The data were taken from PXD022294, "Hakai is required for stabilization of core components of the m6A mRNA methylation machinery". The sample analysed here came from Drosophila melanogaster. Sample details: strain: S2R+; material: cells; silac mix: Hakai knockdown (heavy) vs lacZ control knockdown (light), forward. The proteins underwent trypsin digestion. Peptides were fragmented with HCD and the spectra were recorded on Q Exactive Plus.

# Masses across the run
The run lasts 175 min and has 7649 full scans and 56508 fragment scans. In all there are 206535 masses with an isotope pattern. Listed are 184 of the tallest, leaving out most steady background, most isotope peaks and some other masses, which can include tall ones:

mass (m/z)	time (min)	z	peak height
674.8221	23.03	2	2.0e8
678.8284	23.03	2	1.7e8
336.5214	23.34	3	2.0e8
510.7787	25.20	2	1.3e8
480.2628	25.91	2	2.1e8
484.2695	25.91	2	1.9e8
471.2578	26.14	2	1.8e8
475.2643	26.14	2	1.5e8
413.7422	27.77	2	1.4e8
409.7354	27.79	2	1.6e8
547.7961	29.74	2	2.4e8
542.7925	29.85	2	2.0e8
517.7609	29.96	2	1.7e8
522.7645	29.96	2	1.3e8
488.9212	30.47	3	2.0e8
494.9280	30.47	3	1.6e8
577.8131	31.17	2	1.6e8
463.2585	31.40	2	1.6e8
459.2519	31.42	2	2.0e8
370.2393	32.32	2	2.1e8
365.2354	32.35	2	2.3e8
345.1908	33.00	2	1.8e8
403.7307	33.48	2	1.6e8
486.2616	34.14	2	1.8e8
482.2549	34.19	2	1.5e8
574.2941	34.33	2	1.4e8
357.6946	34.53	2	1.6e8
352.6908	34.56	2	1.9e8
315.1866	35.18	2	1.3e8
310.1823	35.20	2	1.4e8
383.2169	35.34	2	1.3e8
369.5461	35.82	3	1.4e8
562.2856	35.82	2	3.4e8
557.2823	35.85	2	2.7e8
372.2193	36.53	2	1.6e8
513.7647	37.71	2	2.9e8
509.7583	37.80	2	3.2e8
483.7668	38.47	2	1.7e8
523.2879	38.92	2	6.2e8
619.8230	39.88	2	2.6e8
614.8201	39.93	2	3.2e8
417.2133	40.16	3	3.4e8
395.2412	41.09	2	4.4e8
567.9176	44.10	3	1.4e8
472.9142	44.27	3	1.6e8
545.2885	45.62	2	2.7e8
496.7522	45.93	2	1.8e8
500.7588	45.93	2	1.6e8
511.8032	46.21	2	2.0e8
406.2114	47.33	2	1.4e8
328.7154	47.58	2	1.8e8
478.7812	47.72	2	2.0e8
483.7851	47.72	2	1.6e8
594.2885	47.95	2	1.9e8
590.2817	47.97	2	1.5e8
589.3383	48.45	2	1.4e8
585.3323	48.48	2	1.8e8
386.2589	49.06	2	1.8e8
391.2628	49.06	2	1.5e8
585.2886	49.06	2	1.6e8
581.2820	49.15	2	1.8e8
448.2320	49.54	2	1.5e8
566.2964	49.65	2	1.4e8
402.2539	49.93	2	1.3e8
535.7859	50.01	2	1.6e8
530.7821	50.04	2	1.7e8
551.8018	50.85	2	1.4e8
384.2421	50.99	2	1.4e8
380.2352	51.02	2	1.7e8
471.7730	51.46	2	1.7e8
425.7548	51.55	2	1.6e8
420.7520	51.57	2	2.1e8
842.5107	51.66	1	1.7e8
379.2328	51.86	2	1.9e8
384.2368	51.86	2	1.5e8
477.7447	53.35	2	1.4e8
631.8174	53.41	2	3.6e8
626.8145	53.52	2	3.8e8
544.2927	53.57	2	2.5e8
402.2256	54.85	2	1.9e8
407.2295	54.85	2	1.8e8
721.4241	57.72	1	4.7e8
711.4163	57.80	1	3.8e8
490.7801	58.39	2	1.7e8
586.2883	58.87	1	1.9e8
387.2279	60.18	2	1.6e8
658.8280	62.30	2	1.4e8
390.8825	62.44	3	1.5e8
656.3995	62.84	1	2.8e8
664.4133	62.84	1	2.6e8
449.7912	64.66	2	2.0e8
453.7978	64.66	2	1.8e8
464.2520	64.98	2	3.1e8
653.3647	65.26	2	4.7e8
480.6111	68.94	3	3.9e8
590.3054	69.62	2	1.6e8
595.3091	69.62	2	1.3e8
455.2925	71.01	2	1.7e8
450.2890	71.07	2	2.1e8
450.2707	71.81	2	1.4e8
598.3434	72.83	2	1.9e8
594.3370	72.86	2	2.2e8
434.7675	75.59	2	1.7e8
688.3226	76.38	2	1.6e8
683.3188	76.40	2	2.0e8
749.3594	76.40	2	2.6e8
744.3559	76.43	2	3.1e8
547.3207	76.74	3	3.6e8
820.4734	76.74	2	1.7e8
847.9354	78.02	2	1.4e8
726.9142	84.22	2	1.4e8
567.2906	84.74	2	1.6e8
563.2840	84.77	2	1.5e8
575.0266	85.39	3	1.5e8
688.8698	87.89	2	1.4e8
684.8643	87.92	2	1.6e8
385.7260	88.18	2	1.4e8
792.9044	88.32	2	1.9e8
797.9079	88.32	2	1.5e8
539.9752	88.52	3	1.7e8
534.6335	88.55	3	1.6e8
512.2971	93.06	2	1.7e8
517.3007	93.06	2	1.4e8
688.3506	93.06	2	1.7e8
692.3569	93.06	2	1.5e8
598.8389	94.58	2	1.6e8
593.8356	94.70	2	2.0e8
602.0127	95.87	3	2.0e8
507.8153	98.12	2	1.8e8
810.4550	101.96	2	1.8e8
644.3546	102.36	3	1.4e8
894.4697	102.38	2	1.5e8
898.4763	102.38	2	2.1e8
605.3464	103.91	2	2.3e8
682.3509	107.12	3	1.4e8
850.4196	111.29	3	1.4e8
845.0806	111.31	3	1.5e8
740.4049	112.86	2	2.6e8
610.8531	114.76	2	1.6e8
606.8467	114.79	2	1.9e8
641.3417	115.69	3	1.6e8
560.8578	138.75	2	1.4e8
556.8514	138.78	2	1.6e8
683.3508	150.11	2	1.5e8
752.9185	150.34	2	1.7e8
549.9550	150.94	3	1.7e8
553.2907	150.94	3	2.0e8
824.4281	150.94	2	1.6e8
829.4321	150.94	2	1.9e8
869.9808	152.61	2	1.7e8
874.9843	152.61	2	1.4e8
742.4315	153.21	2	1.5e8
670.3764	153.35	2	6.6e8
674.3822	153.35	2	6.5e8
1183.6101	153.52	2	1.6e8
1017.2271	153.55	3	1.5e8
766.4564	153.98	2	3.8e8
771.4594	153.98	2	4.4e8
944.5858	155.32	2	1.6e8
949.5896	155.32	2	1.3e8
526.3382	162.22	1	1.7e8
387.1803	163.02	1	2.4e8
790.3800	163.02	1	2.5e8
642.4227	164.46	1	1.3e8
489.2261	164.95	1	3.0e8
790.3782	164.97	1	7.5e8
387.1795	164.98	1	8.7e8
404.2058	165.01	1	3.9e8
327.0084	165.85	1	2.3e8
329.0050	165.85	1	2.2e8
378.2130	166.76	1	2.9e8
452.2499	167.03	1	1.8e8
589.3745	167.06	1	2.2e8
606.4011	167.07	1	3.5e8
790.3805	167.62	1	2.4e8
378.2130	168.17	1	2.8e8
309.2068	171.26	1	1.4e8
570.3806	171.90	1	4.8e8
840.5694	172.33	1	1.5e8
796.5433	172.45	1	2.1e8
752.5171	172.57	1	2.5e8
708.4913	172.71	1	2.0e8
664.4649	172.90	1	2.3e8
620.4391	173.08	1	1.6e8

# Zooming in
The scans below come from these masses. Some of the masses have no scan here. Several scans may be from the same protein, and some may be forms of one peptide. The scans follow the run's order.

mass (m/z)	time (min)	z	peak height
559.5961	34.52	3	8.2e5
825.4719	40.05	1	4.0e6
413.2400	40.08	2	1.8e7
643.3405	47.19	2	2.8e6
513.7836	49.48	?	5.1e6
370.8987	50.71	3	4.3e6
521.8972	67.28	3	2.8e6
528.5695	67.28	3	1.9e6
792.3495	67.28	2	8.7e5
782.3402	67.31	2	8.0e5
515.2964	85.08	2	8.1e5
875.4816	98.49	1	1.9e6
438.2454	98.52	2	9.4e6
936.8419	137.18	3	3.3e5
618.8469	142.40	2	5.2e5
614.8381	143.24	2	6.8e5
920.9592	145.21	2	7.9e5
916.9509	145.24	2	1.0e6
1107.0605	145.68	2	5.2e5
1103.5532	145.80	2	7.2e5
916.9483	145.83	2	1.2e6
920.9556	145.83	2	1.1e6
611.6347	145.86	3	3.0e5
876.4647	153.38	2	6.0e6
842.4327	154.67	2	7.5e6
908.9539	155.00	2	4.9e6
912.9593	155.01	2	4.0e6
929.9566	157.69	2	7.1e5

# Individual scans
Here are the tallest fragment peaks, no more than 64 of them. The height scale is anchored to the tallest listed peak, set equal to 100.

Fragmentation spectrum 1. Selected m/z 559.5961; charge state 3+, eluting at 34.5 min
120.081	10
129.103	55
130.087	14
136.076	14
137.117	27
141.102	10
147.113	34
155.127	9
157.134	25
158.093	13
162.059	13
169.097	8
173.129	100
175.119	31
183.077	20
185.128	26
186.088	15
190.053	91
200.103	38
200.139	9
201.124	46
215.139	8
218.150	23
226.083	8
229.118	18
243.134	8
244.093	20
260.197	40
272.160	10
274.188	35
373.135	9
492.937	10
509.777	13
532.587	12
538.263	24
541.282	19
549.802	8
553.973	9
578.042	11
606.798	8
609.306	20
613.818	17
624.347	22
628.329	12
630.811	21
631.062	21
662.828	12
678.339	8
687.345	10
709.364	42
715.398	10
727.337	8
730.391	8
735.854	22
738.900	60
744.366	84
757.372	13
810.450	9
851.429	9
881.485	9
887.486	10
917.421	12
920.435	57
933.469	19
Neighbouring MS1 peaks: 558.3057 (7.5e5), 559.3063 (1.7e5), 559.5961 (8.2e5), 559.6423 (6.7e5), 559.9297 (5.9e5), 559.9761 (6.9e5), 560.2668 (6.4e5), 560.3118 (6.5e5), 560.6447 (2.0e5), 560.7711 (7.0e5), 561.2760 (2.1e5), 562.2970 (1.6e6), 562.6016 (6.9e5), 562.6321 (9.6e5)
Assignments: {"129.103": "y1-H2O", "130.087": "y1-NH3", "147.113": "y1", "162.059": "a1", "190.053": "b1", "200.139": "y2-H2O", "201.124": "y2-NH3", "218.150": "y2", "373.135": "int NEE", "509.777": "y9^2", "538.263": "precursor-CH4SO^3", "613.818": "y11-H2O^2", "678.339": "y12-H2O^2", "687.345": "y12^2", "735.854": "y13-NH3^2", "744.366": "y13^2", "810.450": "y7", "881.485": "y8"}
Call: [+42.0106]-M[+15.9949]NEEPHAHENLVAK (confidence 0.99)
Protein: Probable peptidoglycan muropeptide transporter SLC46 (SLC46, A1Z7R6)

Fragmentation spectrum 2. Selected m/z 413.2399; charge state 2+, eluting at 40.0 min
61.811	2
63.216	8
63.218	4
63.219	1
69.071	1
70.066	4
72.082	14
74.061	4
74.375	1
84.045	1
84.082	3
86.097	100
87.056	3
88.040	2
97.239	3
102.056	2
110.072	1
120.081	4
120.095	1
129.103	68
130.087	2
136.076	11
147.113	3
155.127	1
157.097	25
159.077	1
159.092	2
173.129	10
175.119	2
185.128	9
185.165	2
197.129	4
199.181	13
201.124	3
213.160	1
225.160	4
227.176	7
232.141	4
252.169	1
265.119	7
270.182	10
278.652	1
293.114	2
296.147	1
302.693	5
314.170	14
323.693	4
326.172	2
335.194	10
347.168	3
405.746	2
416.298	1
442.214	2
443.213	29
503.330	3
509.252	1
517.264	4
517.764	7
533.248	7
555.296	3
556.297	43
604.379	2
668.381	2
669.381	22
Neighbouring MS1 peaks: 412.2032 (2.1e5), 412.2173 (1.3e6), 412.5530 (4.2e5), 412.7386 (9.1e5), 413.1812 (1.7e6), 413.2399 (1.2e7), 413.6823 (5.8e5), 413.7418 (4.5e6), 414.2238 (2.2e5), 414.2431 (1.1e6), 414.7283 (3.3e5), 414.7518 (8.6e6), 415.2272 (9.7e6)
Assignments: {"72.082": "imm V", "84.045": "imm E-H2O", "86.097": "imm L/I", "102.056": "imm E", "129.103": "a2", "157.097": "b2", "185.128": "y1", "185.165": "int VI-CO", "199.181": "int IL-CO", "213.160": "int VI", "227.176": "int IL", "252.169": "b3-H2O", "270.182": "b3", "278.652": "y4^2", "314.170": "y2", "335.194": "y5^2", "443.213": "y3", "556.297": "y4", "669.381": "y5"}
Call: GVILEER[+10.0083] (confidence 0.95)
Protein: Signal recognition particle receptor subunit alpha homolog (SrpRalpha, Q9U5L1)

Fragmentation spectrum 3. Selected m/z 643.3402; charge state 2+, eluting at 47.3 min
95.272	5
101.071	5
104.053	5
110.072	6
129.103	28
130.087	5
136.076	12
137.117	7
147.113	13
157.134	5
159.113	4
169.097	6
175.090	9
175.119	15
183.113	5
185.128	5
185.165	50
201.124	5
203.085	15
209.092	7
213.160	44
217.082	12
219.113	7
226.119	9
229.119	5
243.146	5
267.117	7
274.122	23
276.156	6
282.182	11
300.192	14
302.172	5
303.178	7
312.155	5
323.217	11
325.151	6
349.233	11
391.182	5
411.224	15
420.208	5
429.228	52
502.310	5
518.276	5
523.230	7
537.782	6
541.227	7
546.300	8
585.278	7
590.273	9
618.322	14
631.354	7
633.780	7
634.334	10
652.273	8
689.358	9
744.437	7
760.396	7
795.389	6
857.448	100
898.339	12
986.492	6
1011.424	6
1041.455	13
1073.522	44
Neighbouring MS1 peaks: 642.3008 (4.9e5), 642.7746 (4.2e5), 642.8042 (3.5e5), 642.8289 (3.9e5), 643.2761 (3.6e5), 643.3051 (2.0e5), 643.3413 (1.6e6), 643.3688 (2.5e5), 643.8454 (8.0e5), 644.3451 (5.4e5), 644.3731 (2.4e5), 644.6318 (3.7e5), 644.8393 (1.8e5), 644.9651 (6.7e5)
Assignments: {"101.071": "imm Q", "169.097": "int PA", "175.119": "y1", "183.113": "int LS-H2O", "185.165": "a2", "201.124": "int LS", "213.160": "b2", "217.082": "int SE", "229.119": "int VE", "282.182": "b3-H2O", "300.192": "b3", "303.178": "y2", "411.224": "b4-H2O", "618.322": "y5", "634.334": "precursor-H2O^2", "689.358": "y6", "760.396": "y7", "857.448": "y8", "986.492": "y9", "1073.522": "y10"}
Call: VLSEPAASVEQR (confidence 0.99)
Protein: Uncharacterized protein (CG9114, C5I7B3)

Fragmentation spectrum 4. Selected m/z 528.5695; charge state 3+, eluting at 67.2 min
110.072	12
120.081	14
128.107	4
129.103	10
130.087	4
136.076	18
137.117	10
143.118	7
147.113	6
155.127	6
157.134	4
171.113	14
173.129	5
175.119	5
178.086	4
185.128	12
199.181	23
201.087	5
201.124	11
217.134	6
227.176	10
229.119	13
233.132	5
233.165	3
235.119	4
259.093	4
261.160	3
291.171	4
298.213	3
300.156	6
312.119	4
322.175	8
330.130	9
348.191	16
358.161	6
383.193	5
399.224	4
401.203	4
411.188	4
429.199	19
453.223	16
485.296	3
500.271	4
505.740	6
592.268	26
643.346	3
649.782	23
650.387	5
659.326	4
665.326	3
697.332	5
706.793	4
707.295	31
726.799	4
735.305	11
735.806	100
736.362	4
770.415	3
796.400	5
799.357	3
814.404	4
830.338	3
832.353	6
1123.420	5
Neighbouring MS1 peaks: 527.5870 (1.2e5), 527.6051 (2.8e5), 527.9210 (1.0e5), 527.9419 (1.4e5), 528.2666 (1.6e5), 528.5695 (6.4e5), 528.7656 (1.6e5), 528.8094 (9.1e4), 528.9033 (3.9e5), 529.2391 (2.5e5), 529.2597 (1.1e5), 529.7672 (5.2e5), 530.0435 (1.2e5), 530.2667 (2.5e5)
Assignments: {"120.081": "imm F", "136.076": "imm Y", "143.118": "a2", "171.113": "b2", "185.128": "y1", "322.175": "y4^2", "348.191": "y2", "411.188": "int DR[+10.0083]E", "453.223": "y6^2", "592.268": "y8^2", "643.346": "y4", "649.782": "y9^2", "707.295": "y10^2", "726.799": "y11-H2O^2", "735.806": "y11^2"}
Call: LGDDYDFDR[+10.0083]EYR[+10.0083] (confidence 0.99)
Protein: Signal recognition particle receptor subunit alpha homolog (SrpRalpha, Q9U5L1)

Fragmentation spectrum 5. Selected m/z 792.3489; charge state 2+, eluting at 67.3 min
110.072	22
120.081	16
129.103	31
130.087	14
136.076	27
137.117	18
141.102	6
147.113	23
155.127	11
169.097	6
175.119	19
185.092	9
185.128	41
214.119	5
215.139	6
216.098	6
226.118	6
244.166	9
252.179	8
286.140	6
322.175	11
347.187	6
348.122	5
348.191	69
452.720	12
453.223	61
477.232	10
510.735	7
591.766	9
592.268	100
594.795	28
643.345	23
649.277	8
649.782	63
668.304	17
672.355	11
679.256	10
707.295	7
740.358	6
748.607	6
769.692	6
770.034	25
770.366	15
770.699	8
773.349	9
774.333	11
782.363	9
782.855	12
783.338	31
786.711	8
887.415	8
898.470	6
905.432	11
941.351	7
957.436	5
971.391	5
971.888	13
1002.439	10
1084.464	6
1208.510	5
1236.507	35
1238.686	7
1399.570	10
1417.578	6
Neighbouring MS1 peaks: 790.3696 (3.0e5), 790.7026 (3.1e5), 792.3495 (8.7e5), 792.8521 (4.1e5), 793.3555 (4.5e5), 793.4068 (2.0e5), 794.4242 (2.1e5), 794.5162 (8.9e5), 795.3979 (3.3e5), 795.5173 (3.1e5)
Same neutral mass as scan 4, at another charge and at about the same time. Recurring here: scan 4's y1, y2, y4, y6^2, y8^2, y9^2 and y10^2.
Assignments: {"120.081": "imm F", "136.076": "imm Y", "185.128": "y1", "286.140": "b3", "348.191": "y2", "453.223": "y6^2", "477.232": "y3", "510.735": "y7^2", "592.268": "y8^2", "643.345": "y4", "649.782": "y9^2", "679.256": "b6", "707.295": "y10^2", "740.358": "y5-H2O", "783.338": "precursor-H2O^2", "905.432": "y6", "941.351": "b8", "1208.510": "a10", "1236.507": "b10", "1399.570": "b11"}
Call: LGDDYDFDR[+10.0083]EYR[+10.0083] (confidence 0.99)
Protein: Signal recognition particle receptor subunit alpha homolog (SrpRalpha, Q9U5L1)

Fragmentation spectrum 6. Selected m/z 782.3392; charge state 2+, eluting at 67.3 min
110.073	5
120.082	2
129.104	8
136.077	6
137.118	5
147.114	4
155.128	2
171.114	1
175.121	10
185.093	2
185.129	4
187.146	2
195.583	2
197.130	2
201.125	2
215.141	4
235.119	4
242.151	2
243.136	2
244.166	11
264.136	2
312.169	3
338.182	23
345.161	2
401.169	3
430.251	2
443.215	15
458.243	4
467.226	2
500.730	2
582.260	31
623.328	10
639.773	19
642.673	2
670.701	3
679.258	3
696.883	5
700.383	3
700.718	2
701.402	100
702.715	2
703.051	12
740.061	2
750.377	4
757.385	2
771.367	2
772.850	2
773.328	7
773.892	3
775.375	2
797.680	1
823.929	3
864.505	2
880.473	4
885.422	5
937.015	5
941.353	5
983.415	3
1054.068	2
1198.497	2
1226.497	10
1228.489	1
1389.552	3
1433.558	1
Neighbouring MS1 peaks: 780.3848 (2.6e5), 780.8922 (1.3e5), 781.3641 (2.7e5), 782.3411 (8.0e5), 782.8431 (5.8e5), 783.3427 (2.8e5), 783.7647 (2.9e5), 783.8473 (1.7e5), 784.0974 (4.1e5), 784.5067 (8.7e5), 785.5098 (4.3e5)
Against scan 5, this peptide measures about 20.02 Da lighter. Recurring here: scan 5's b6 and b8. Shifted by that mass, divided by the ion's charge: that scan's y4 to 623.328, y6 to 885.422, y6^2 to 443.215, y7^2 to 500.730, y8^2 to 582.260.
Assignments: {"120.082": "imm F", "136.077": "imm Y", "171.114": "b2", "175.121": "y1", "338.182": "y2", "401.169": "b4", "443.215": "y6^2", "467.226": "y3", "500.730": "y7^2", "582.260": "y8^2", "623.328": "y4", "639.773": "y9^2", "679.258": "b6", "773.328": "precursor-H2O^2", "885.422": "y6", "941.353": "b8", "983.415": "y7-NH3", "1198.497": "a10", "1226.497": "b10", "1389.552": "b11", "1433.558": "y11-NH3"}
Call: LGDDYDFDREYR (confidence 0.99)
Protein: Signal recognition particle receptor subunit alpha homolog (SrpRalpha, Q9U5L1)

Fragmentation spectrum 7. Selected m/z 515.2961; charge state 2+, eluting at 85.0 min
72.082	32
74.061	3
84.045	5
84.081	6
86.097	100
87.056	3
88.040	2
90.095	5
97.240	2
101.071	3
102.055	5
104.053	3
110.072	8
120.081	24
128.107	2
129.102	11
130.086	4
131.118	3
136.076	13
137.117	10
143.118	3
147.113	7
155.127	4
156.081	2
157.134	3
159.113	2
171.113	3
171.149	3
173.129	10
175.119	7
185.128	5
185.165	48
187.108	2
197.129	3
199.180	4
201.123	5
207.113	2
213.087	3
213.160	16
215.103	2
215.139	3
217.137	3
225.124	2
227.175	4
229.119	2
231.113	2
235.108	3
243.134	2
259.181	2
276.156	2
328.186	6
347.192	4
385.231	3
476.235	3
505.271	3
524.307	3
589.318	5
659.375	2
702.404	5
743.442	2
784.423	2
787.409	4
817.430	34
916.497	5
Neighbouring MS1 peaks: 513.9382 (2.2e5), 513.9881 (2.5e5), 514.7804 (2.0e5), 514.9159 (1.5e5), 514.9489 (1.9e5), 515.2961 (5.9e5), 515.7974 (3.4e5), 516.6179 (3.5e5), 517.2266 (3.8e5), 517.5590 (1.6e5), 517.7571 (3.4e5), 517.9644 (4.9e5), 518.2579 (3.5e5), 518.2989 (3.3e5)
Assignments: {"72.082": "imm V", "84.045": "imm E-H2O", "84.081": "imm K-NH3", "86.097": "imm L/I", "88.040": "imm D", "102.055": "imm E", "129.102": "y1-H2O", "130.086": "y1-NH3", "147.113": "y1", "185.165": "a2", "187.108": "int VD-CO", "199.180": "int LL-CO", "201.123": "int DL-CO", "213.160": "b2", "215.103": "int VD", "215.139": "int LE-CO", "225.124": "int LE-H2O", "227.175": "int LL", "229.119": "int DL", "243.134": "int LE", "276.156": "y2", "328.186": "b3", "347.192": "y3", "476.235": "y4", "589.318": "y5", "702.404": "y6", "817.430": "y7", "916.497": "y8"}
Call: LVDLLEAEK (confidence 0.99)
Protein: Uncharacterized protein (CG9114, C5I7B3)

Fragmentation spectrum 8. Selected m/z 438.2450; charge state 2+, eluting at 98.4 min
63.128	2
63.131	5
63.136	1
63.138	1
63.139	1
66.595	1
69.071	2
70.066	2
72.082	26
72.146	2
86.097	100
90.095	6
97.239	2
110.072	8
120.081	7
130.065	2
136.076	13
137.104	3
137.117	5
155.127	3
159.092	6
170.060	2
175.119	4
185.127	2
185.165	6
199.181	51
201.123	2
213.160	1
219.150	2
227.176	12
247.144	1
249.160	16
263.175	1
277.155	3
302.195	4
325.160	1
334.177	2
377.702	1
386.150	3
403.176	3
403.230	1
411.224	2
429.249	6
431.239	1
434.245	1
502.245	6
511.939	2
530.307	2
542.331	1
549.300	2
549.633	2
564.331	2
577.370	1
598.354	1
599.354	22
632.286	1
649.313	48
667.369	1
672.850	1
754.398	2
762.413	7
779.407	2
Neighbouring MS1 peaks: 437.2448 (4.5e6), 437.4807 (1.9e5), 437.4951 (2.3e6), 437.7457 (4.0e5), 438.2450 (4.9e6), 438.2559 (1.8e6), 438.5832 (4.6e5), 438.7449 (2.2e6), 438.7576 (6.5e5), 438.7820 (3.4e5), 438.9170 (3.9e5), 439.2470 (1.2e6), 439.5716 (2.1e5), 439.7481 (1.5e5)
Assignments: {"86.097": "imm L/I", "120.081": "imm F", "137.117": "y1-H2O", "155.127": "y1", "185.127": "int IA", "199.181": "a2", "227.176": "b2", "302.195": "y2", "325.160": "y5^2", "431.239": "y3", "632.286": "y5-NH3", "649.313": "y5"}
Call: IIAM[+15.9949]EFK[+8.0142] (confidence 0.90)
Protein: Peptide deformylase (CG6482, Q9VGY2)

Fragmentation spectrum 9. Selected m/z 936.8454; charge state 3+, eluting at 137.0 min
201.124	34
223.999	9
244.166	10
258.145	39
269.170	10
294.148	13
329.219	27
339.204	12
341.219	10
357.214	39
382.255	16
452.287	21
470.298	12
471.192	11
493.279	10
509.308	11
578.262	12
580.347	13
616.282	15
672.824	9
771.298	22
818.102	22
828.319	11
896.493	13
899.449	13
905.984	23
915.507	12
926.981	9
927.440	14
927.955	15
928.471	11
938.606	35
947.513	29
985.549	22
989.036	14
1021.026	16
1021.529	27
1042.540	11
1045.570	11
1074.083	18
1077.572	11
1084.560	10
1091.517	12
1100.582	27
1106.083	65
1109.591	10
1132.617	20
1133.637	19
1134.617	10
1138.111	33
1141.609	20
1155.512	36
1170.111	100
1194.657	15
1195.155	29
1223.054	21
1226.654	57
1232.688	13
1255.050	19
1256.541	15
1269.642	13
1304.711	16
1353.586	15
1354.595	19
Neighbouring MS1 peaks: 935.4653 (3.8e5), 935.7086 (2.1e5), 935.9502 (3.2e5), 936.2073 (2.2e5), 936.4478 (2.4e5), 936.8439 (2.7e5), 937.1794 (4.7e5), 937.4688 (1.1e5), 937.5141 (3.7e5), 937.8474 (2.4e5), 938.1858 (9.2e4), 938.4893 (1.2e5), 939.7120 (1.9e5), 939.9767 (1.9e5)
Assignments: {"201.124": "b2", "258.145": "b3", "294.148": "y2", "329.219": "a4", "339.204": "b4-H2O", "341.219": "int IVQ", "357.214": "b4", "452.287": "b5-H2O", "470.298": "b5", "509.308": "b6-H2O", "580.347": "b7-H2O", "915.507": "b10", "947.513": "y18^2", "989.036": "y19-CH4SO^2", "1021.026": "y19^2", "1021.529": "y19^2 isotope", "1045.570": "y20-CH4SO^2", "1074.083": "y21-CH4SO^2", "1077.572": "y20^2", "1100.582": "b13", "1106.083": "y21^2", "1138.111": "y23-CH4SO^2", "1141.609": "y22^2", "1170.111": "y23^2", "1194.657": "y24-CH4SO^2", "1195.155": "y24-CH4SO^2 isotope", "1226.654": "y24^2", "1269.642": "y11", "1304.711": "y26^2"}
Call: TVGVLGAGLM[+15.9949]GAGIVQVSVDKGYQVVM[+15.9949]K (confidence 0.90)
Protein: Trifunctional enzyme subunit alpha, mitochondrial (Mtpalpha, Q9V397)

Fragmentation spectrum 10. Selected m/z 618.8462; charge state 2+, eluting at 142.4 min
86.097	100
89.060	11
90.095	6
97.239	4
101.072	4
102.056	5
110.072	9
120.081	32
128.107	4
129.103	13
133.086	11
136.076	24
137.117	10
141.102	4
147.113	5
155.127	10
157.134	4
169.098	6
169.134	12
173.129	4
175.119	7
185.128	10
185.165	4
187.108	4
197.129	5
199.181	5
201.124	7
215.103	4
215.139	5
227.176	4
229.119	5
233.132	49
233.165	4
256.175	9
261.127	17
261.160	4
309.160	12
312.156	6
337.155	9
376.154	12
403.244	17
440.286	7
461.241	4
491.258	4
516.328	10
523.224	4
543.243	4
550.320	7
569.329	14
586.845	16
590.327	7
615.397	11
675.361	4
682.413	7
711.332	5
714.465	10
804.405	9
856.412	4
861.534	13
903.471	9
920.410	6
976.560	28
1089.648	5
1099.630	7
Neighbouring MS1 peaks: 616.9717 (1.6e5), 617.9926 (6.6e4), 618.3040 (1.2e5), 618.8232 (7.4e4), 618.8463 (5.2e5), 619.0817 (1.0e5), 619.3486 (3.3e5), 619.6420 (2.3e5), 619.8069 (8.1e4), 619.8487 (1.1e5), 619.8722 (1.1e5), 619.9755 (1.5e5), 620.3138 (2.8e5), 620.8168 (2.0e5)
Assignments: {"86.097": "imm L/I", "120.081": "imm F", "137.117": "y1-H2O", "155.127": "y1", "197.129": "b2-CH4SO", "201.124": "int LD-CO", "229.119": "int LD", "233.132": "a2", "233.165": "int IF-CO", "256.175": "y2", "261.127": "b2", "261.160": "int IF", "312.156": "b3-CH4SO", "376.154": "b3", "403.244": "y3", "461.241": "int DFVV", "516.328": "y4", "523.224": "b4", "586.845": "precursor-CH4SO^2", "615.397": "y5", "714.465": "y6", "861.534": "y7", "976.560": "y8", "1089.648": "y9"}
Call: M[+15.9949]LDFVVIFTK[+8.0142] (confidence 0.99)
Protein: Signal recognition particle receptor subunit alpha homolog (SrpRalpha, Q9U5L1)

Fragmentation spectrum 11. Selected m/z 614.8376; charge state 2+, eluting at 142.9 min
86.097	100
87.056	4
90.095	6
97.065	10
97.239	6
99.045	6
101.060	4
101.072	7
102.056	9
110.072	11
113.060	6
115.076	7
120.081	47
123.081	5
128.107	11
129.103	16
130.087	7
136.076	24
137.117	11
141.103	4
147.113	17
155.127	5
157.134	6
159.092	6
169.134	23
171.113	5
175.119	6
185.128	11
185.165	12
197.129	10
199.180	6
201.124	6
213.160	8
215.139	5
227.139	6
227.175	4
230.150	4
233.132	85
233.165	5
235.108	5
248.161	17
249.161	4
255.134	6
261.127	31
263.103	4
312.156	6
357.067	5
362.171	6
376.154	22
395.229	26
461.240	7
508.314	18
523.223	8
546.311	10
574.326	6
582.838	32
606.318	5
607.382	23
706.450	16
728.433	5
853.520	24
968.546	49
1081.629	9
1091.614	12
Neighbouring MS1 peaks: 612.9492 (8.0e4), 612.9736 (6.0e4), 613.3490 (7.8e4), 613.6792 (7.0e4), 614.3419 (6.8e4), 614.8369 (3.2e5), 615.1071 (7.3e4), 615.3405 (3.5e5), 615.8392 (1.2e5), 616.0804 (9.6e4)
Relative to scan 10, this peptide measures about 8.02 Da lighter. The peaks in common include scan 10's b2, b3 and b4. Moved by the same mass: that scan's y1 to 147.113, y2 to 248.161, y3 to 395.229, y4 to 508.314, y5 to 607.382.
Assignments: {"86.097": "imm L/I", "120.081": "imm F", "129.103": "y1-H2O", "130.087": "y1-NH3", "147.113": "y1", "185.165": "int VI-CO", "197.129": "b2-CH4SO", "213.160": "int VI", "230.150": "y2-H2O", "233.132": "a2", "235.108": "int DF-CO", "248.161": "y2", "261.127": "b2", "263.103": "int DF", "312.156": "b3-CH4SO", "362.171": "int DFV", "376.154": "b3", "395.229": "y3", "461.240": "int DFVV", "508.314": "y4", "523.223": "b4", "582.838": "precursor-CH4SO^2", "606.318": "precursor-NH3^2", "607.382": "y5", "706.450": "y6", "853.520": "y7", "968.546": "y8", "1081.629": "y9"}
Call: M[+15.9949]LDFVVIFTK (confidence 0.99)
Protein: Signal recognition particle receptor subunit alpha homolog (SrpRalpha, Q9U5L1)

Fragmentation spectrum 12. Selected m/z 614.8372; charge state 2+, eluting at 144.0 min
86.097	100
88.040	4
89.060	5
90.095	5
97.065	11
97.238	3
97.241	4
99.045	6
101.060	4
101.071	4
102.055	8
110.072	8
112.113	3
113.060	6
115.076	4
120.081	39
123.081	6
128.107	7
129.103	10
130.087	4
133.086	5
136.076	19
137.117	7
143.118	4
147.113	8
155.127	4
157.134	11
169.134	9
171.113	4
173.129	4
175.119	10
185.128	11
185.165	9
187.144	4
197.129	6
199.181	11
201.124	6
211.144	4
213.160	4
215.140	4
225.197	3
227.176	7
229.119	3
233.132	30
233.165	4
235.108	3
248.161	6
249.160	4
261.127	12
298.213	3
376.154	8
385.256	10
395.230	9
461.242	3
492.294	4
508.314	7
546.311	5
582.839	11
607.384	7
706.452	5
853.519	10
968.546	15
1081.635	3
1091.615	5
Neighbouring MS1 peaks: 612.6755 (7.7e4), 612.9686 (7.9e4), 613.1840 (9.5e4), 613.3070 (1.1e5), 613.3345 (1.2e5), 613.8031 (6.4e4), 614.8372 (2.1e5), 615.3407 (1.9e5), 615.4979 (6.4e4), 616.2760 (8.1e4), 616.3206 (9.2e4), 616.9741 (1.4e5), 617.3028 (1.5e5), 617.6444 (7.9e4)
Same precursor as scan 11. Recurring here: that scan's y2, y3, y4, y5, y6, y7, y8 and y9.
Assignments: {"86.097": "imm L/I", "88.040": "imm D", "120.081": "imm F", "129.103": "y1-H2O", "130.087": "y1-NH3", "147.113": "y1", "185.165": "int VI-CO", "197.129": "b2-CH4SO", "201.124": "int LD-CO", "213.160": "int VI", "229.119": "int LD", "233.132": "a2", "248.161": "y2", "261.127": "b2", "376.154": "b3", "395.230": "y3", "461.242": "int DFVV", "508.314": "y4", "582.839": "precursor-CH4SO^2", "607.384": "y5", "706.452": "y6", "853.519": "y7", "968.546": "y8", "1081.635": "y9"}
Call: M[+15.9949]LDFVVIFTK (confidence 0.99)
Protein: Signal recognition particle receptor subunit alpha homolog (SrpRalpha, Q9U5L1)

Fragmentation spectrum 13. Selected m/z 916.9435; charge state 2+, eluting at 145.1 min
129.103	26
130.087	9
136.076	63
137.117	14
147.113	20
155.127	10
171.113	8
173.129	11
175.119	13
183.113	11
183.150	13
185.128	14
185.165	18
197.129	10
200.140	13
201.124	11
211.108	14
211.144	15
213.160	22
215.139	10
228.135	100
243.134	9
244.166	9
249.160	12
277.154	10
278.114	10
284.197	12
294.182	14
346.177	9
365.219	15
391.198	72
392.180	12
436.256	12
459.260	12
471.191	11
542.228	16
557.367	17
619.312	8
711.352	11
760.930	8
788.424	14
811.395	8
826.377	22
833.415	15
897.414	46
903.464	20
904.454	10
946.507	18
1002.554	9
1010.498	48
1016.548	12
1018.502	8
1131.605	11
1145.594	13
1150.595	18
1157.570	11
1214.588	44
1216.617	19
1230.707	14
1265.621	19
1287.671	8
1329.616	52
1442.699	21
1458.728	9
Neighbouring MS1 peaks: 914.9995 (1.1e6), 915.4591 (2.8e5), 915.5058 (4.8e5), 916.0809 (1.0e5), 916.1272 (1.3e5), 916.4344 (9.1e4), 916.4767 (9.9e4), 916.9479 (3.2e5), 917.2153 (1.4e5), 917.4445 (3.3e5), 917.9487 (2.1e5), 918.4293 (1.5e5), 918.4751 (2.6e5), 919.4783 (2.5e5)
Assignments: {"129.103": "y1-H2O", "130.087": "y1-NH3", "136.076": "imm Y", "147.113": "y1", "185.128": "int LA", "200.140": "a2", "211.108": "b2-NH3", "228.135": "b2", "277.154": "y2-NH3", "278.114": "int NY", "294.182": "y2", "365.219": "y3", "391.198": "b3", "392.180": "int YLD", "436.256": "y4", "619.312": "b5", "711.352": "y6", "826.377": "y7", "833.415": "y8-CH4SO", "897.414": "y8", "946.507": "y9-CH4SO", "1010.498": "y9", "1150.595": "y11-CH4SO", "1157.570": "y10", "1214.588": "y11", "1265.621": "y12-CH4SO", "1329.616": "y12", "1442.699": "y13"}
Call: LNYLDGFLADM[+15.9949]QAAFK (confidence 0.90)
Protein: Signal recognition particle receptor subunit alpha homolog (SrpRalpha, Q9U5L1)

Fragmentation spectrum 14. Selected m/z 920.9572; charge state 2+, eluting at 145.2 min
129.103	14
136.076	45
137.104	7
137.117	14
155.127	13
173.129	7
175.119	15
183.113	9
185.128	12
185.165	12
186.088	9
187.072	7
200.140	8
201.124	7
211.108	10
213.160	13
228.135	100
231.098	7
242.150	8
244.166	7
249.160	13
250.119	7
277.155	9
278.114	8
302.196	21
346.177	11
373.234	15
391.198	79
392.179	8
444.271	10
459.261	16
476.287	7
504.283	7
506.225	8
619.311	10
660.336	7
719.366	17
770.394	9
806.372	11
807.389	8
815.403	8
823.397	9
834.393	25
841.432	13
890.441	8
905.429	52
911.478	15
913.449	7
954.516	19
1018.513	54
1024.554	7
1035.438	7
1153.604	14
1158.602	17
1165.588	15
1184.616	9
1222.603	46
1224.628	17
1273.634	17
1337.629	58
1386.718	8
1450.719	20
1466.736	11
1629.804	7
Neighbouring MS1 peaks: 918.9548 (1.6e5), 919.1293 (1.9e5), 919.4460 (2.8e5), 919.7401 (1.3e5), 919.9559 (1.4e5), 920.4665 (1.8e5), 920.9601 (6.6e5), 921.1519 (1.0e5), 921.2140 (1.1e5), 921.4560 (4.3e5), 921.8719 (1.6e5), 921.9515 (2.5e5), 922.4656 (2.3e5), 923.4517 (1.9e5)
Against scan 13, this peptide measures about 8.03 Da heavier. Recurring here: scan 13's b2, b3 and b5. Shifted by that mass: that scan's y6 to 719.366, y7 to 834.393, y8 to 905.429, y9 to 1018.513, y10 to 1165.588.
Assignments: {"136.076": "imm Y", "137.117": "y1-H2O", "155.127": "y1", "185.128": "int LA", "187.072": "int AD", "200.140": "a2", "211.108": "b2-NH3", "228.135": "b2", "249.160": "int YL-CO", "250.119": "int NY-CO", "277.155": "int YL", "278.114": "int NY", "302.196": "y2", "373.234": "y3", "391.198": "b3", "392.179": "int YLD", "444.271": "y4", "476.287": "a4", "504.283": "b4", "506.225": "int NYLD", "619.311": "b5", "719.366": "y6", "770.394": "y7-CH4SO", "806.372": "b7-NH3", "807.389": "y14^2", "823.397": "b7", "834.393": "y7", "841.432": "y8-CH4SO", "905.429": "y8", "954.516": "y9-CH4SO", "1018.513": "y9", "1158.602": "y11-CH4SO", "1165.588": "y10", "1222.603": "y11", "1273.634": "y12-CH4SO", "1337.629": "y12", "1386.718": "y13-CH4SO", "1450.719": "y13"}
Call: LNYLDGFLADM[+15.9949]QAAFK[+8.0142] (confidence 0.99)
Protein: Signal recognition particle receptor subunit alpha homolog (SrpRalpha, Q9U5L1)

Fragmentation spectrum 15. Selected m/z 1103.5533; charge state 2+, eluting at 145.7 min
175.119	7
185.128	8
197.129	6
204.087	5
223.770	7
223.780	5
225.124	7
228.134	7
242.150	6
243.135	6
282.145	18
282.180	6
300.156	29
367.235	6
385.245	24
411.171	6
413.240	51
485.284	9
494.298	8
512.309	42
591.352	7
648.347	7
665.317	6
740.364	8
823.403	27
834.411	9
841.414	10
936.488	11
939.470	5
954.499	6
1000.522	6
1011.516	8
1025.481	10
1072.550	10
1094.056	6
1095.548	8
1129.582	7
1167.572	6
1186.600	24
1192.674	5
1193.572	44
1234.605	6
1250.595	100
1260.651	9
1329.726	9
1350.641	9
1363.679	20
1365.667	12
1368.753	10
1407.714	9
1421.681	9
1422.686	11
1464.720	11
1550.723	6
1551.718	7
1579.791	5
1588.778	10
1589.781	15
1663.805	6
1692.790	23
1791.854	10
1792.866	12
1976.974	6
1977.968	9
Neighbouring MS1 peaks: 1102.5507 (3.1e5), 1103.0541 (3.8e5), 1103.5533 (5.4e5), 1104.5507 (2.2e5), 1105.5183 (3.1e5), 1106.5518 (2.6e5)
Assignments: {"225.124": "b2-NH3", "242.150": "b2", "494.298": "y4", "591.352": "y5", "823.403": "y14-H2O^2", "1072.550": "y9", "1350.641": "y11", "1421.681": "y12", "1422.686": "y12 isotope", "1550.723": "y13", "1551.718": "y13 isotope", "1663.805": "y14", "1791.854": "y15", "1792.866": "y15 isotope"}
Call: QIATQLEAYDGPVC[+125.0477]PFLSK selected as M+1 (confidence 0.90)
Protein: Uncharacterized protein (CG9114, C5I7B3)

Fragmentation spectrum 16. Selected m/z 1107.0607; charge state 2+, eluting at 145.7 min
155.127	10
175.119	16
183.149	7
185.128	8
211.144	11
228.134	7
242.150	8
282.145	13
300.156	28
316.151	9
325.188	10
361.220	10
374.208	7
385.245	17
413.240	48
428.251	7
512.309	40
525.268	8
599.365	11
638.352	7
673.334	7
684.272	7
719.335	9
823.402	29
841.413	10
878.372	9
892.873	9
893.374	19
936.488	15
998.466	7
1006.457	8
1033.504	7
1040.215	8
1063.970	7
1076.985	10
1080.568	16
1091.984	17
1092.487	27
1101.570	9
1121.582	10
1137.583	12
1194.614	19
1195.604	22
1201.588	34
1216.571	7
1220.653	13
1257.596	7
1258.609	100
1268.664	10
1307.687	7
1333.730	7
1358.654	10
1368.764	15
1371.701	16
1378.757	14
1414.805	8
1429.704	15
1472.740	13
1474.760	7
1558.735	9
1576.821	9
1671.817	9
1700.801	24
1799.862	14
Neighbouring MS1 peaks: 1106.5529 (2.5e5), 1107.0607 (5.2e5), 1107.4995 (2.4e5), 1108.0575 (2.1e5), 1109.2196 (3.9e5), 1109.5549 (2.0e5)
Assignments: {"155.127": "y1", "242.150": "b2", "525.268": "b5-NH3", "599.365": "y5", "638.352": "b6-NH3", "1080.568": "y9", "1358.654": "y11", "1429.704": "y12", "1558.735": "y13", "1671.817": "y14", "1799.862": "y15"}
Call: QIATQLEAYDGPVC[+125.0477]PFLSK[+8.0142] (confidence 0.99)
Protein: Uncharacterized protein (CG9114, C5I7B3)

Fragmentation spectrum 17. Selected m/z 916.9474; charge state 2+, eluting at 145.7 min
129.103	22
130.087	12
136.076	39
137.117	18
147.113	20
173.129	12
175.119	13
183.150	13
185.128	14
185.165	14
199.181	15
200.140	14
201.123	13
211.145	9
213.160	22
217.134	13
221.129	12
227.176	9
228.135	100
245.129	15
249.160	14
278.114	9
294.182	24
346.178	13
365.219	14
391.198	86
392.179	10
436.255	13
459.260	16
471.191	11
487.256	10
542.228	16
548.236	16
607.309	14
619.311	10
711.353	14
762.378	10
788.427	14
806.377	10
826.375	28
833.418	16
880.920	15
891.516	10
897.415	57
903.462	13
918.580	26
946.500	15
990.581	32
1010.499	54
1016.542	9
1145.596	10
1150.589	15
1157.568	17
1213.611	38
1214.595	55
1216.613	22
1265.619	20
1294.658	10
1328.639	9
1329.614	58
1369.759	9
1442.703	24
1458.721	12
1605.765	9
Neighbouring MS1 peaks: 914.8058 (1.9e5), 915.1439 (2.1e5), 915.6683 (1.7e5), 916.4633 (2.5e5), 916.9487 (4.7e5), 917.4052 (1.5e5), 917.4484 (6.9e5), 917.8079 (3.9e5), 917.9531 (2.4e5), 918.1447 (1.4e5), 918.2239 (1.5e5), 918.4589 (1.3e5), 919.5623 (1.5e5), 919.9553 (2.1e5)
The same precursor as scan 13. The peaks in common include scan 13's y6, y7, y8, y9, y10, y11, y12 and y13.
Assignments: {"129.103": "y1-H2O", "130.087": "y1-NH3", "136.076": "imm Y", "147.113": "y1", "185.128": "int LA", "200.140": "a2", "228.135": "b2", "278.114": "int NY", "294.182": "y2", "365.219": "y3", "391.198": "b3", "436.255": "y4", "487.256": "b4-NH3", "619.311": "b5", "711.353": "y6", "762.378": "y7-CH4SO", "806.377": "b7-NH3", "826.375": "y7", "833.418": "y8-CH4SO", "897.415": "y8", "946.500": "y9-CH4SO", "1010.499": "y9", "1150.589": "y11-CH4SO", "1157.568": "y10", "1214.595": "y11", "1265.619": "y12-CH4SO", "1329.614": "y12", "1442.703": "y13", "1605.765": "y14"}
Call: LNYLDGFLADM[+15.9949]QAAFK (confidence 0.99)
Protein: Signal recognition particle receptor subunit alpha homolog (SrpRalpha, Q9U5L1)

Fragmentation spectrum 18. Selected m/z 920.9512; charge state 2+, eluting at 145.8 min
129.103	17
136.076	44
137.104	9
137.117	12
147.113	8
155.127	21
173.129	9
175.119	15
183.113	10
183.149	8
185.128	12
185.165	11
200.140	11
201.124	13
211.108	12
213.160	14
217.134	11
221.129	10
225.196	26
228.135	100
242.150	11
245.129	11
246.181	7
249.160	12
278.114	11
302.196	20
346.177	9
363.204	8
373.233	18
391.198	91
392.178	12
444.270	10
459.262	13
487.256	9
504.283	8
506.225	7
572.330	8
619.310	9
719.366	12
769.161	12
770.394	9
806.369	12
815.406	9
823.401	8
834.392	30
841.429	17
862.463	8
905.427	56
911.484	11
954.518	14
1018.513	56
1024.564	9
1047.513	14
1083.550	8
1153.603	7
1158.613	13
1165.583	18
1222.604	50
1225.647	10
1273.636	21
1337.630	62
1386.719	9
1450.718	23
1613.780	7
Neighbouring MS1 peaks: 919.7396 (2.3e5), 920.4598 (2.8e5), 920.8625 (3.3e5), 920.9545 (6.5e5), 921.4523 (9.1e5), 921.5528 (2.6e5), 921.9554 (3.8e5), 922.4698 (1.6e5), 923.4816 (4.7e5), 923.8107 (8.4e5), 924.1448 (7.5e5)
The same precursor as scan 14. The peaks in common include scan 14's y6, y7, y8, y9, y10, y11, y12 and y13.
Assignments: {"136.076": "imm Y", "137.117": "y1-H2O", "155.127": "y1", "185.128": "int LA", "200.140": "a2", "211.108": "b2-NH3", "228.135": "b2", "278.114": "int NY", "302.196": "y2", "363.204": "a3", "373.233": "y3", "391.198": "b3", "444.270": "y4", "487.256": "b4-NH3", "504.283": "b4", "506.225": "int NYLD", "572.330": "y5", "619.310": "b5", "719.366": "y6", "770.394": "y7-CH4SO", "806.369": "b7-NH3", "823.401": "b7", "834.392": "y7", "841.429": "y8-CH4SO", "905.427": "y8", "954.518": "y9-CH4SO", "1018.513": "y9", "1158.613": "y11-CH4SO", "1165.583": "y10", "1222.604": "y11", "1273.636": "y12-CH4SO", "1337.630": "y12", "1386.719": "y13-CH4SO", "1450.718": "y13", "1613.780": "y14"}
Call: LNYLDGFLADM[+15.9949]QAAFK[+8.0142] (confidence 0.90)
Protein: Signal recognition particle receptor subunit alpha homolog (SrpRalpha, Q9U5L1)

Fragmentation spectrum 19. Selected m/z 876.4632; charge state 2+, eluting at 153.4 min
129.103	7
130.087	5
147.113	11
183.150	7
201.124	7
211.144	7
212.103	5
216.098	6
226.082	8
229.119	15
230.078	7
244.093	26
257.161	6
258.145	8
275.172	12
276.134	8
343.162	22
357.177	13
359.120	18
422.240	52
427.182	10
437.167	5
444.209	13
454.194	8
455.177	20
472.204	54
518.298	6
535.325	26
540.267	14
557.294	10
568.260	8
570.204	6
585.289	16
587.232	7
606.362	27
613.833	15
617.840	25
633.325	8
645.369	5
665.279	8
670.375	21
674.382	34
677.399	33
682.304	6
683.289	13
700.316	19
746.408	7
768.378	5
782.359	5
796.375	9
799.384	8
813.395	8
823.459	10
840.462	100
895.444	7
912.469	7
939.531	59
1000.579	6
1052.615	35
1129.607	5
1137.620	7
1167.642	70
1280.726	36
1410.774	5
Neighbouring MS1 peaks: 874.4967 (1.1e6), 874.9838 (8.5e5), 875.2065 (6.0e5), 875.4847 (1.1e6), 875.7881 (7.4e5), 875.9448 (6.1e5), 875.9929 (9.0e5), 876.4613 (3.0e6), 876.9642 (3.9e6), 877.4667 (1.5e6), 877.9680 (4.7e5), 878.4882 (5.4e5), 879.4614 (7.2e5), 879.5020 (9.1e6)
Assignments: {"129.103": "y1-H2O", "130.087": "y1-NH3", "147.113": "y1", "201.124": "a2", "216.098": "int NE-CO", "226.082": "int NE-H2O", "229.119": "b2", "230.078": "int DN", "244.093": "int NE", "257.161": "y2-H2O", "258.145": "y2-NH3", "275.172": "y2", "276.134": "int FQ", "343.162": "b3", "357.177": "int NEL", "359.120": "int DNE", "422.240": "y3", "444.209": "a4", "454.194": "b4-H2O", "455.177": "b4-NH3", "472.204": "b4", "518.298": "y4-NH3", "535.325": "y4", "557.294": "a5", "568.260": "b5-NH3", "585.289": "b5", "606.362": "y5", "677.399": "y6", "682.304": "b6-H2O", "683.289": "b6-NH3", "700.316": "b6", "796.375": "b7-NH3", "813.395": "b7", "840.462": "y7", "895.444": "b8-NH3", "912.469": "b8", "939.531": "y8", "1052.615": "y9", "1167.642": "y10", "1280.726": "y11"}
Call: LDNELDLVYAAIFQK (confidence 0.99)
Protein: Signal recognition particle receptor subunit alpha homolog (SrpRalpha, Q9U5L1)

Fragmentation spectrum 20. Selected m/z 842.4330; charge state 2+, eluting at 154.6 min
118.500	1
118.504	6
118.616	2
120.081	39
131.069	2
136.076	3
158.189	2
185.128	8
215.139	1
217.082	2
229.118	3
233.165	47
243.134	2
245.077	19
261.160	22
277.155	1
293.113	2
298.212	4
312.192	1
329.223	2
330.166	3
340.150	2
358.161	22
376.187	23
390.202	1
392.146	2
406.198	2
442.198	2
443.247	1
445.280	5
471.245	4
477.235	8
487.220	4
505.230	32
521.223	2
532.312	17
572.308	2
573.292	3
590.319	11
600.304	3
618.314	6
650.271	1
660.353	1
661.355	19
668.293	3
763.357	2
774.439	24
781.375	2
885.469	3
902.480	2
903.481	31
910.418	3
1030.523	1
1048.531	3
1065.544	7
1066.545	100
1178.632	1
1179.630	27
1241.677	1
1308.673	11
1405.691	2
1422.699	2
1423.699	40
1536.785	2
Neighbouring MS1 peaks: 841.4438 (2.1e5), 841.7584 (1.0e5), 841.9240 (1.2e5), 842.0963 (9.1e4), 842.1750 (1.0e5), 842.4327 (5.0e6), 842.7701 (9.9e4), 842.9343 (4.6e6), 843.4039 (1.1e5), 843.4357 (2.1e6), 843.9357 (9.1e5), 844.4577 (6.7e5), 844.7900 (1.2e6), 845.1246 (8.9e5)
Assignments: nothing assigned
Call: not identified

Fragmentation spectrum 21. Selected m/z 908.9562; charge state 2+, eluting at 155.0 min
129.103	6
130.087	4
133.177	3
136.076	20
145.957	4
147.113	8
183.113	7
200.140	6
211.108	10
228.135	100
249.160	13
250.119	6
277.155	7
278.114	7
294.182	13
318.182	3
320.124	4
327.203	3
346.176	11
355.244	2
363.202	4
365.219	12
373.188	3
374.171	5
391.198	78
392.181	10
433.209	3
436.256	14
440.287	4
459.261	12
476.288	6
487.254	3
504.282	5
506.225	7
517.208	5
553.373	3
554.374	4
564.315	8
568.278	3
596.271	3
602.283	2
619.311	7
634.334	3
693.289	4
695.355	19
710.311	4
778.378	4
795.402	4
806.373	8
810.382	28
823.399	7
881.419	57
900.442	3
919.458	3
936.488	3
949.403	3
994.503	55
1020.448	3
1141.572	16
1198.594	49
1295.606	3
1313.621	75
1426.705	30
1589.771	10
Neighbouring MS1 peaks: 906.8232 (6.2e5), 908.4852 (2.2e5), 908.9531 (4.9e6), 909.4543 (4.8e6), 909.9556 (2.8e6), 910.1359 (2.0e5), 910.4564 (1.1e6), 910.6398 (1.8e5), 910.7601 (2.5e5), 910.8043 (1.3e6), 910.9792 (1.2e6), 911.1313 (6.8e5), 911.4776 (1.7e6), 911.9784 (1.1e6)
Against scan 13, this peptide measures about 15.97 Da lighter. Shared peaks include that scan's b2, b3, b5, y1, y2, y3 and y4. Shifted by that mass: scan 13's y9 to 994.503, y10 to 1141.572, y11 to 1198.594, y12 to 1313.621, y13 to 1426.705.
Assignments: {"129.103": "y1-H2O", "130.087": "y1-NH3", "136.076": "imm Y", "147.113": "y1", "200.140": "a2", "211.108": "b2-NH3", "228.135": "b2", "250.119": "int NY-CO", "277.155": "y2-NH3", "278.114": "int NY", "294.182": "y2", "318.182": "int GFL", "320.124": "int DGF", "363.202": "a3", "365.219": "y3", "373.188": "b3-H2O", "374.171": "b3-NH3", "391.198": "b3", "392.181": "int YLD", "433.209": "int LDGF", "436.256": "y4", "476.288": "a4", "487.254": "b4-NH3", "504.282": "b4", "506.225": "int NYLD", "564.315": "y5", "602.283": "b5-NH3", "619.311": "b5", "695.355": "y6", "795.402": "a7", "806.373": "b7-NH3", "810.382": "y7", "823.399": "b7", "881.419": "y8", "900.442": "precursor-NH3^2", "919.458": "b8-NH3", "936.488": "b8", "994.503": "y9", "1141.572": "y10", "1198.594": "y11", "1295.606": "y12-H2O", "1313.621": "y12", "1426.705": "y13", "1589.771": "y14"}
Call: LNYLDGFLADMQAAFK (confidence 0.99)
Protein: Signal recognition particle receptor subunit alpha homolog (SrpRalpha, Q9U5L1)

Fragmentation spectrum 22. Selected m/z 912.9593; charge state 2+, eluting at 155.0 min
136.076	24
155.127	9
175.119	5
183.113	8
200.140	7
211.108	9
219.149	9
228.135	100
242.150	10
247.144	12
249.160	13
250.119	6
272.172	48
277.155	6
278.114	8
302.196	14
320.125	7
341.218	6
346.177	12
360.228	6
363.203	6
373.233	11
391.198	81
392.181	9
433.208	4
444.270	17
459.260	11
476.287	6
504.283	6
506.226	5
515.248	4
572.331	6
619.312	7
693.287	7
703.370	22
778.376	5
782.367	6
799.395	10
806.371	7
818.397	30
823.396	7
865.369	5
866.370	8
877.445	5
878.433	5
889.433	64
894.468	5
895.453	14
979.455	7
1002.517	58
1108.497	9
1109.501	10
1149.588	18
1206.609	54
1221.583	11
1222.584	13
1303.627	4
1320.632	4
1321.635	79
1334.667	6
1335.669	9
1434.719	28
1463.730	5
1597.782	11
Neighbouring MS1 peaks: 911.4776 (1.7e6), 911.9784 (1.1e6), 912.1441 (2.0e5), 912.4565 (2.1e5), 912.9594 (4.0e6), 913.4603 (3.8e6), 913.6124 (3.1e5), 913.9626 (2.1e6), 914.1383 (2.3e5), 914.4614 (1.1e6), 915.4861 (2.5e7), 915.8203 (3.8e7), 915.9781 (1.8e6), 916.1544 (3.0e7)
Relative to scan 21, this peptide measures about 8.01 Da heavier. Shared peaks include scan 21's b2, b3, b4, b5 and b7. Moved by the same mass: scan 21's y2 to 302.196, y3 to 373.233, y4 to 444.270, y5 to 572.331, y6 to 703.370.
Assignments: {"136.076": "imm Y", "155.127": "y1", "200.140": "a2", "211.108": "b2-NH3", "228.135": "b2", "249.160": "int YL-CO", "250.119": "int NY-CO", "277.155": "int YL", "278.114": "int NY", "302.196": "y2", "320.125": "int DGF", "363.203": "a3", "373.233": "y3", "391.198": "b3", "392.181": "int YLD", "433.208": "int LDGF", "444.270": "y4", "476.287": "a4", "504.283": "b4", "506.226": "int NYLD", "572.331": "y5", "619.312": "b5", "703.370": "y6", "799.395": "y14^2", "806.371": "b7-NH3", "818.397": "y7", "823.396": "b7", "889.433": "y8", "1002.517": "y9", "1149.588": "y10", "1206.609": "y11", "1303.627": "y12-H2O", "1321.635": "y12", "1434.719": "y13", "1597.782": "y14"}
Call: LNYLDGFLADMQAAFK[+8.0142] (confidence 0.99)
Protein: Signal recognition particle receptor subunit alpha homolog (SrpRalpha, Q9U5L1)

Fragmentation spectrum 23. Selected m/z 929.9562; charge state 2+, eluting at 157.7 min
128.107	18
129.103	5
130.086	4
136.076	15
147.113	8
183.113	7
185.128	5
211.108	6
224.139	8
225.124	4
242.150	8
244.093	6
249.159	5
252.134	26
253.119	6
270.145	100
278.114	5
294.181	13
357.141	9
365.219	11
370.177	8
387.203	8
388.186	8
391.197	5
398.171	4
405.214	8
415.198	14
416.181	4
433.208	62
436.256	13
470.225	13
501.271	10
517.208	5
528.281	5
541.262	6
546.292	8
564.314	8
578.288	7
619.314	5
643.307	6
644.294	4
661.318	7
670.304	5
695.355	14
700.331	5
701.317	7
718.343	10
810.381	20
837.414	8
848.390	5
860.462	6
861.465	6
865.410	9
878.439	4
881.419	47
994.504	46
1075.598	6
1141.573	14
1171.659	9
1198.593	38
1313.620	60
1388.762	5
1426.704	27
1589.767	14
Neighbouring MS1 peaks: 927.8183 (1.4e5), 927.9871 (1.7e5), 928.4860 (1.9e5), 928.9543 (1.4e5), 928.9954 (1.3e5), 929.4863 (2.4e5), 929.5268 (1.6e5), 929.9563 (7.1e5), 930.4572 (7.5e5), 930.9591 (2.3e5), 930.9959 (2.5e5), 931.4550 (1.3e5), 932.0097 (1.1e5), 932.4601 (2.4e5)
Assignments: nothing assigned
Call: none found

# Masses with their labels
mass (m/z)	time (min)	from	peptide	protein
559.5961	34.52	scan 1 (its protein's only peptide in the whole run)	[+42.0106]-M[+15.9949]NEEPHAHENLVAK	SLC46 (rests on one peptide)
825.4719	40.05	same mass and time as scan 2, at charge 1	GVILEER[+10.0083]	SrpRalpha
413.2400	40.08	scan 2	GVILEER[+10.0083]	SrpRalpha
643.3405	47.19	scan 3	VLSEPAASVEQR	Uncharacterized protein (C5I7B3)
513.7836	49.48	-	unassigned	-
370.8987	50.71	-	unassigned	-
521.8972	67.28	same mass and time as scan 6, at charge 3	LGDDYDFDREYR	SrpRalpha
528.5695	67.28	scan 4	LGDDYDFDR[+10.0083]EYR[+10.0083]	SrpRalpha
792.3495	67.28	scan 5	LGDDYDFDR[+10.0083]EYR[+10.0083]	SrpRalpha
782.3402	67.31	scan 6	LGDDYDFDREYR	SrpRalpha
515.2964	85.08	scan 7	LVDLLEAEK	Uncharacterized protein (C5I7B3)
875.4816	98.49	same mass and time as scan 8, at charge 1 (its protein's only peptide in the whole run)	IIAM[+15.9949]EFK[+8.0142]	Peptide deformylase (Q9VGY2) (rests on one peptide)
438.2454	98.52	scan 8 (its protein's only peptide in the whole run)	IIAM[+15.9949]EFK[+8.0142]	Peptide deformylase (Q9VGY2) (rests on one peptide)
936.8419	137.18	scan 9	TVGVLGAGLM[+15.9949]GAGIVQVSVDKGYQVVM[+15.9949]K	Mtpalpha
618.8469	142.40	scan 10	M[+15.9949]LDFVVIFTK[+8.0142]	SrpRalpha
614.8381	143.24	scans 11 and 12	M[+15.9949]LDFVVIFTK	SrpRalpha
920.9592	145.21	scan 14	LNYLDGFLADM[+15.9949]QAAFK[+8.0142]	SrpRalpha
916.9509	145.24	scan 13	LNYLDGFLADM[+15.9949]QAAFK	SrpRalpha
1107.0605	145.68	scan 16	QIATQLEAYDGPVC[+125.0477]PFLSK[+8.0142]	Uncharacterized protein (C5I7B3)
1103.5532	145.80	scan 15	QIATQLEAYDGPVC[+125.0477]PFLSK selected as M+1	Uncharacterized protein (C5I7B3)
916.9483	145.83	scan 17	LNYLDGFLADM[+15.9949]QAAFK	SrpRalpha
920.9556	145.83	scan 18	LNYLDGFLADM[+15.9949]QAAFK[+8.0142]	SrpRalpha
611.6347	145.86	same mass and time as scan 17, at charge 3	LNYLDGFLADM[+15.9949]QAAFK	SrpRalpha
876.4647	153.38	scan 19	LDNELDLVYAAIFQK	SrpRalpha
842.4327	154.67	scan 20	unassigned	-
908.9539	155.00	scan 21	LNYLDGFLADMQAAFK	SrpRalpha
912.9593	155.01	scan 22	LNYLDGFLADMQAAFK[+8.0142]	SrpRalpha
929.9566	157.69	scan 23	unassigned	-

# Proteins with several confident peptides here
- Scans 2, 4, 5, 6, 10, 11, 12, 13, 14, 17, 18, 19, 21 and 22: 5 peptides of Signal recognition particle receptor subunit alpha homolog (SrpRalpha, Q9U5L1). These scans cover residues 1-10, 35-41, 59-73, 77-92 and 100-111 of its 614 residues.
- Scans 3, 7, 15 and 16: 3 peptides of Uncharacterized protein (CG9114, C5I7B3). These scans cover residues 66-84, 362-370 and 577-588 of its 621 residues.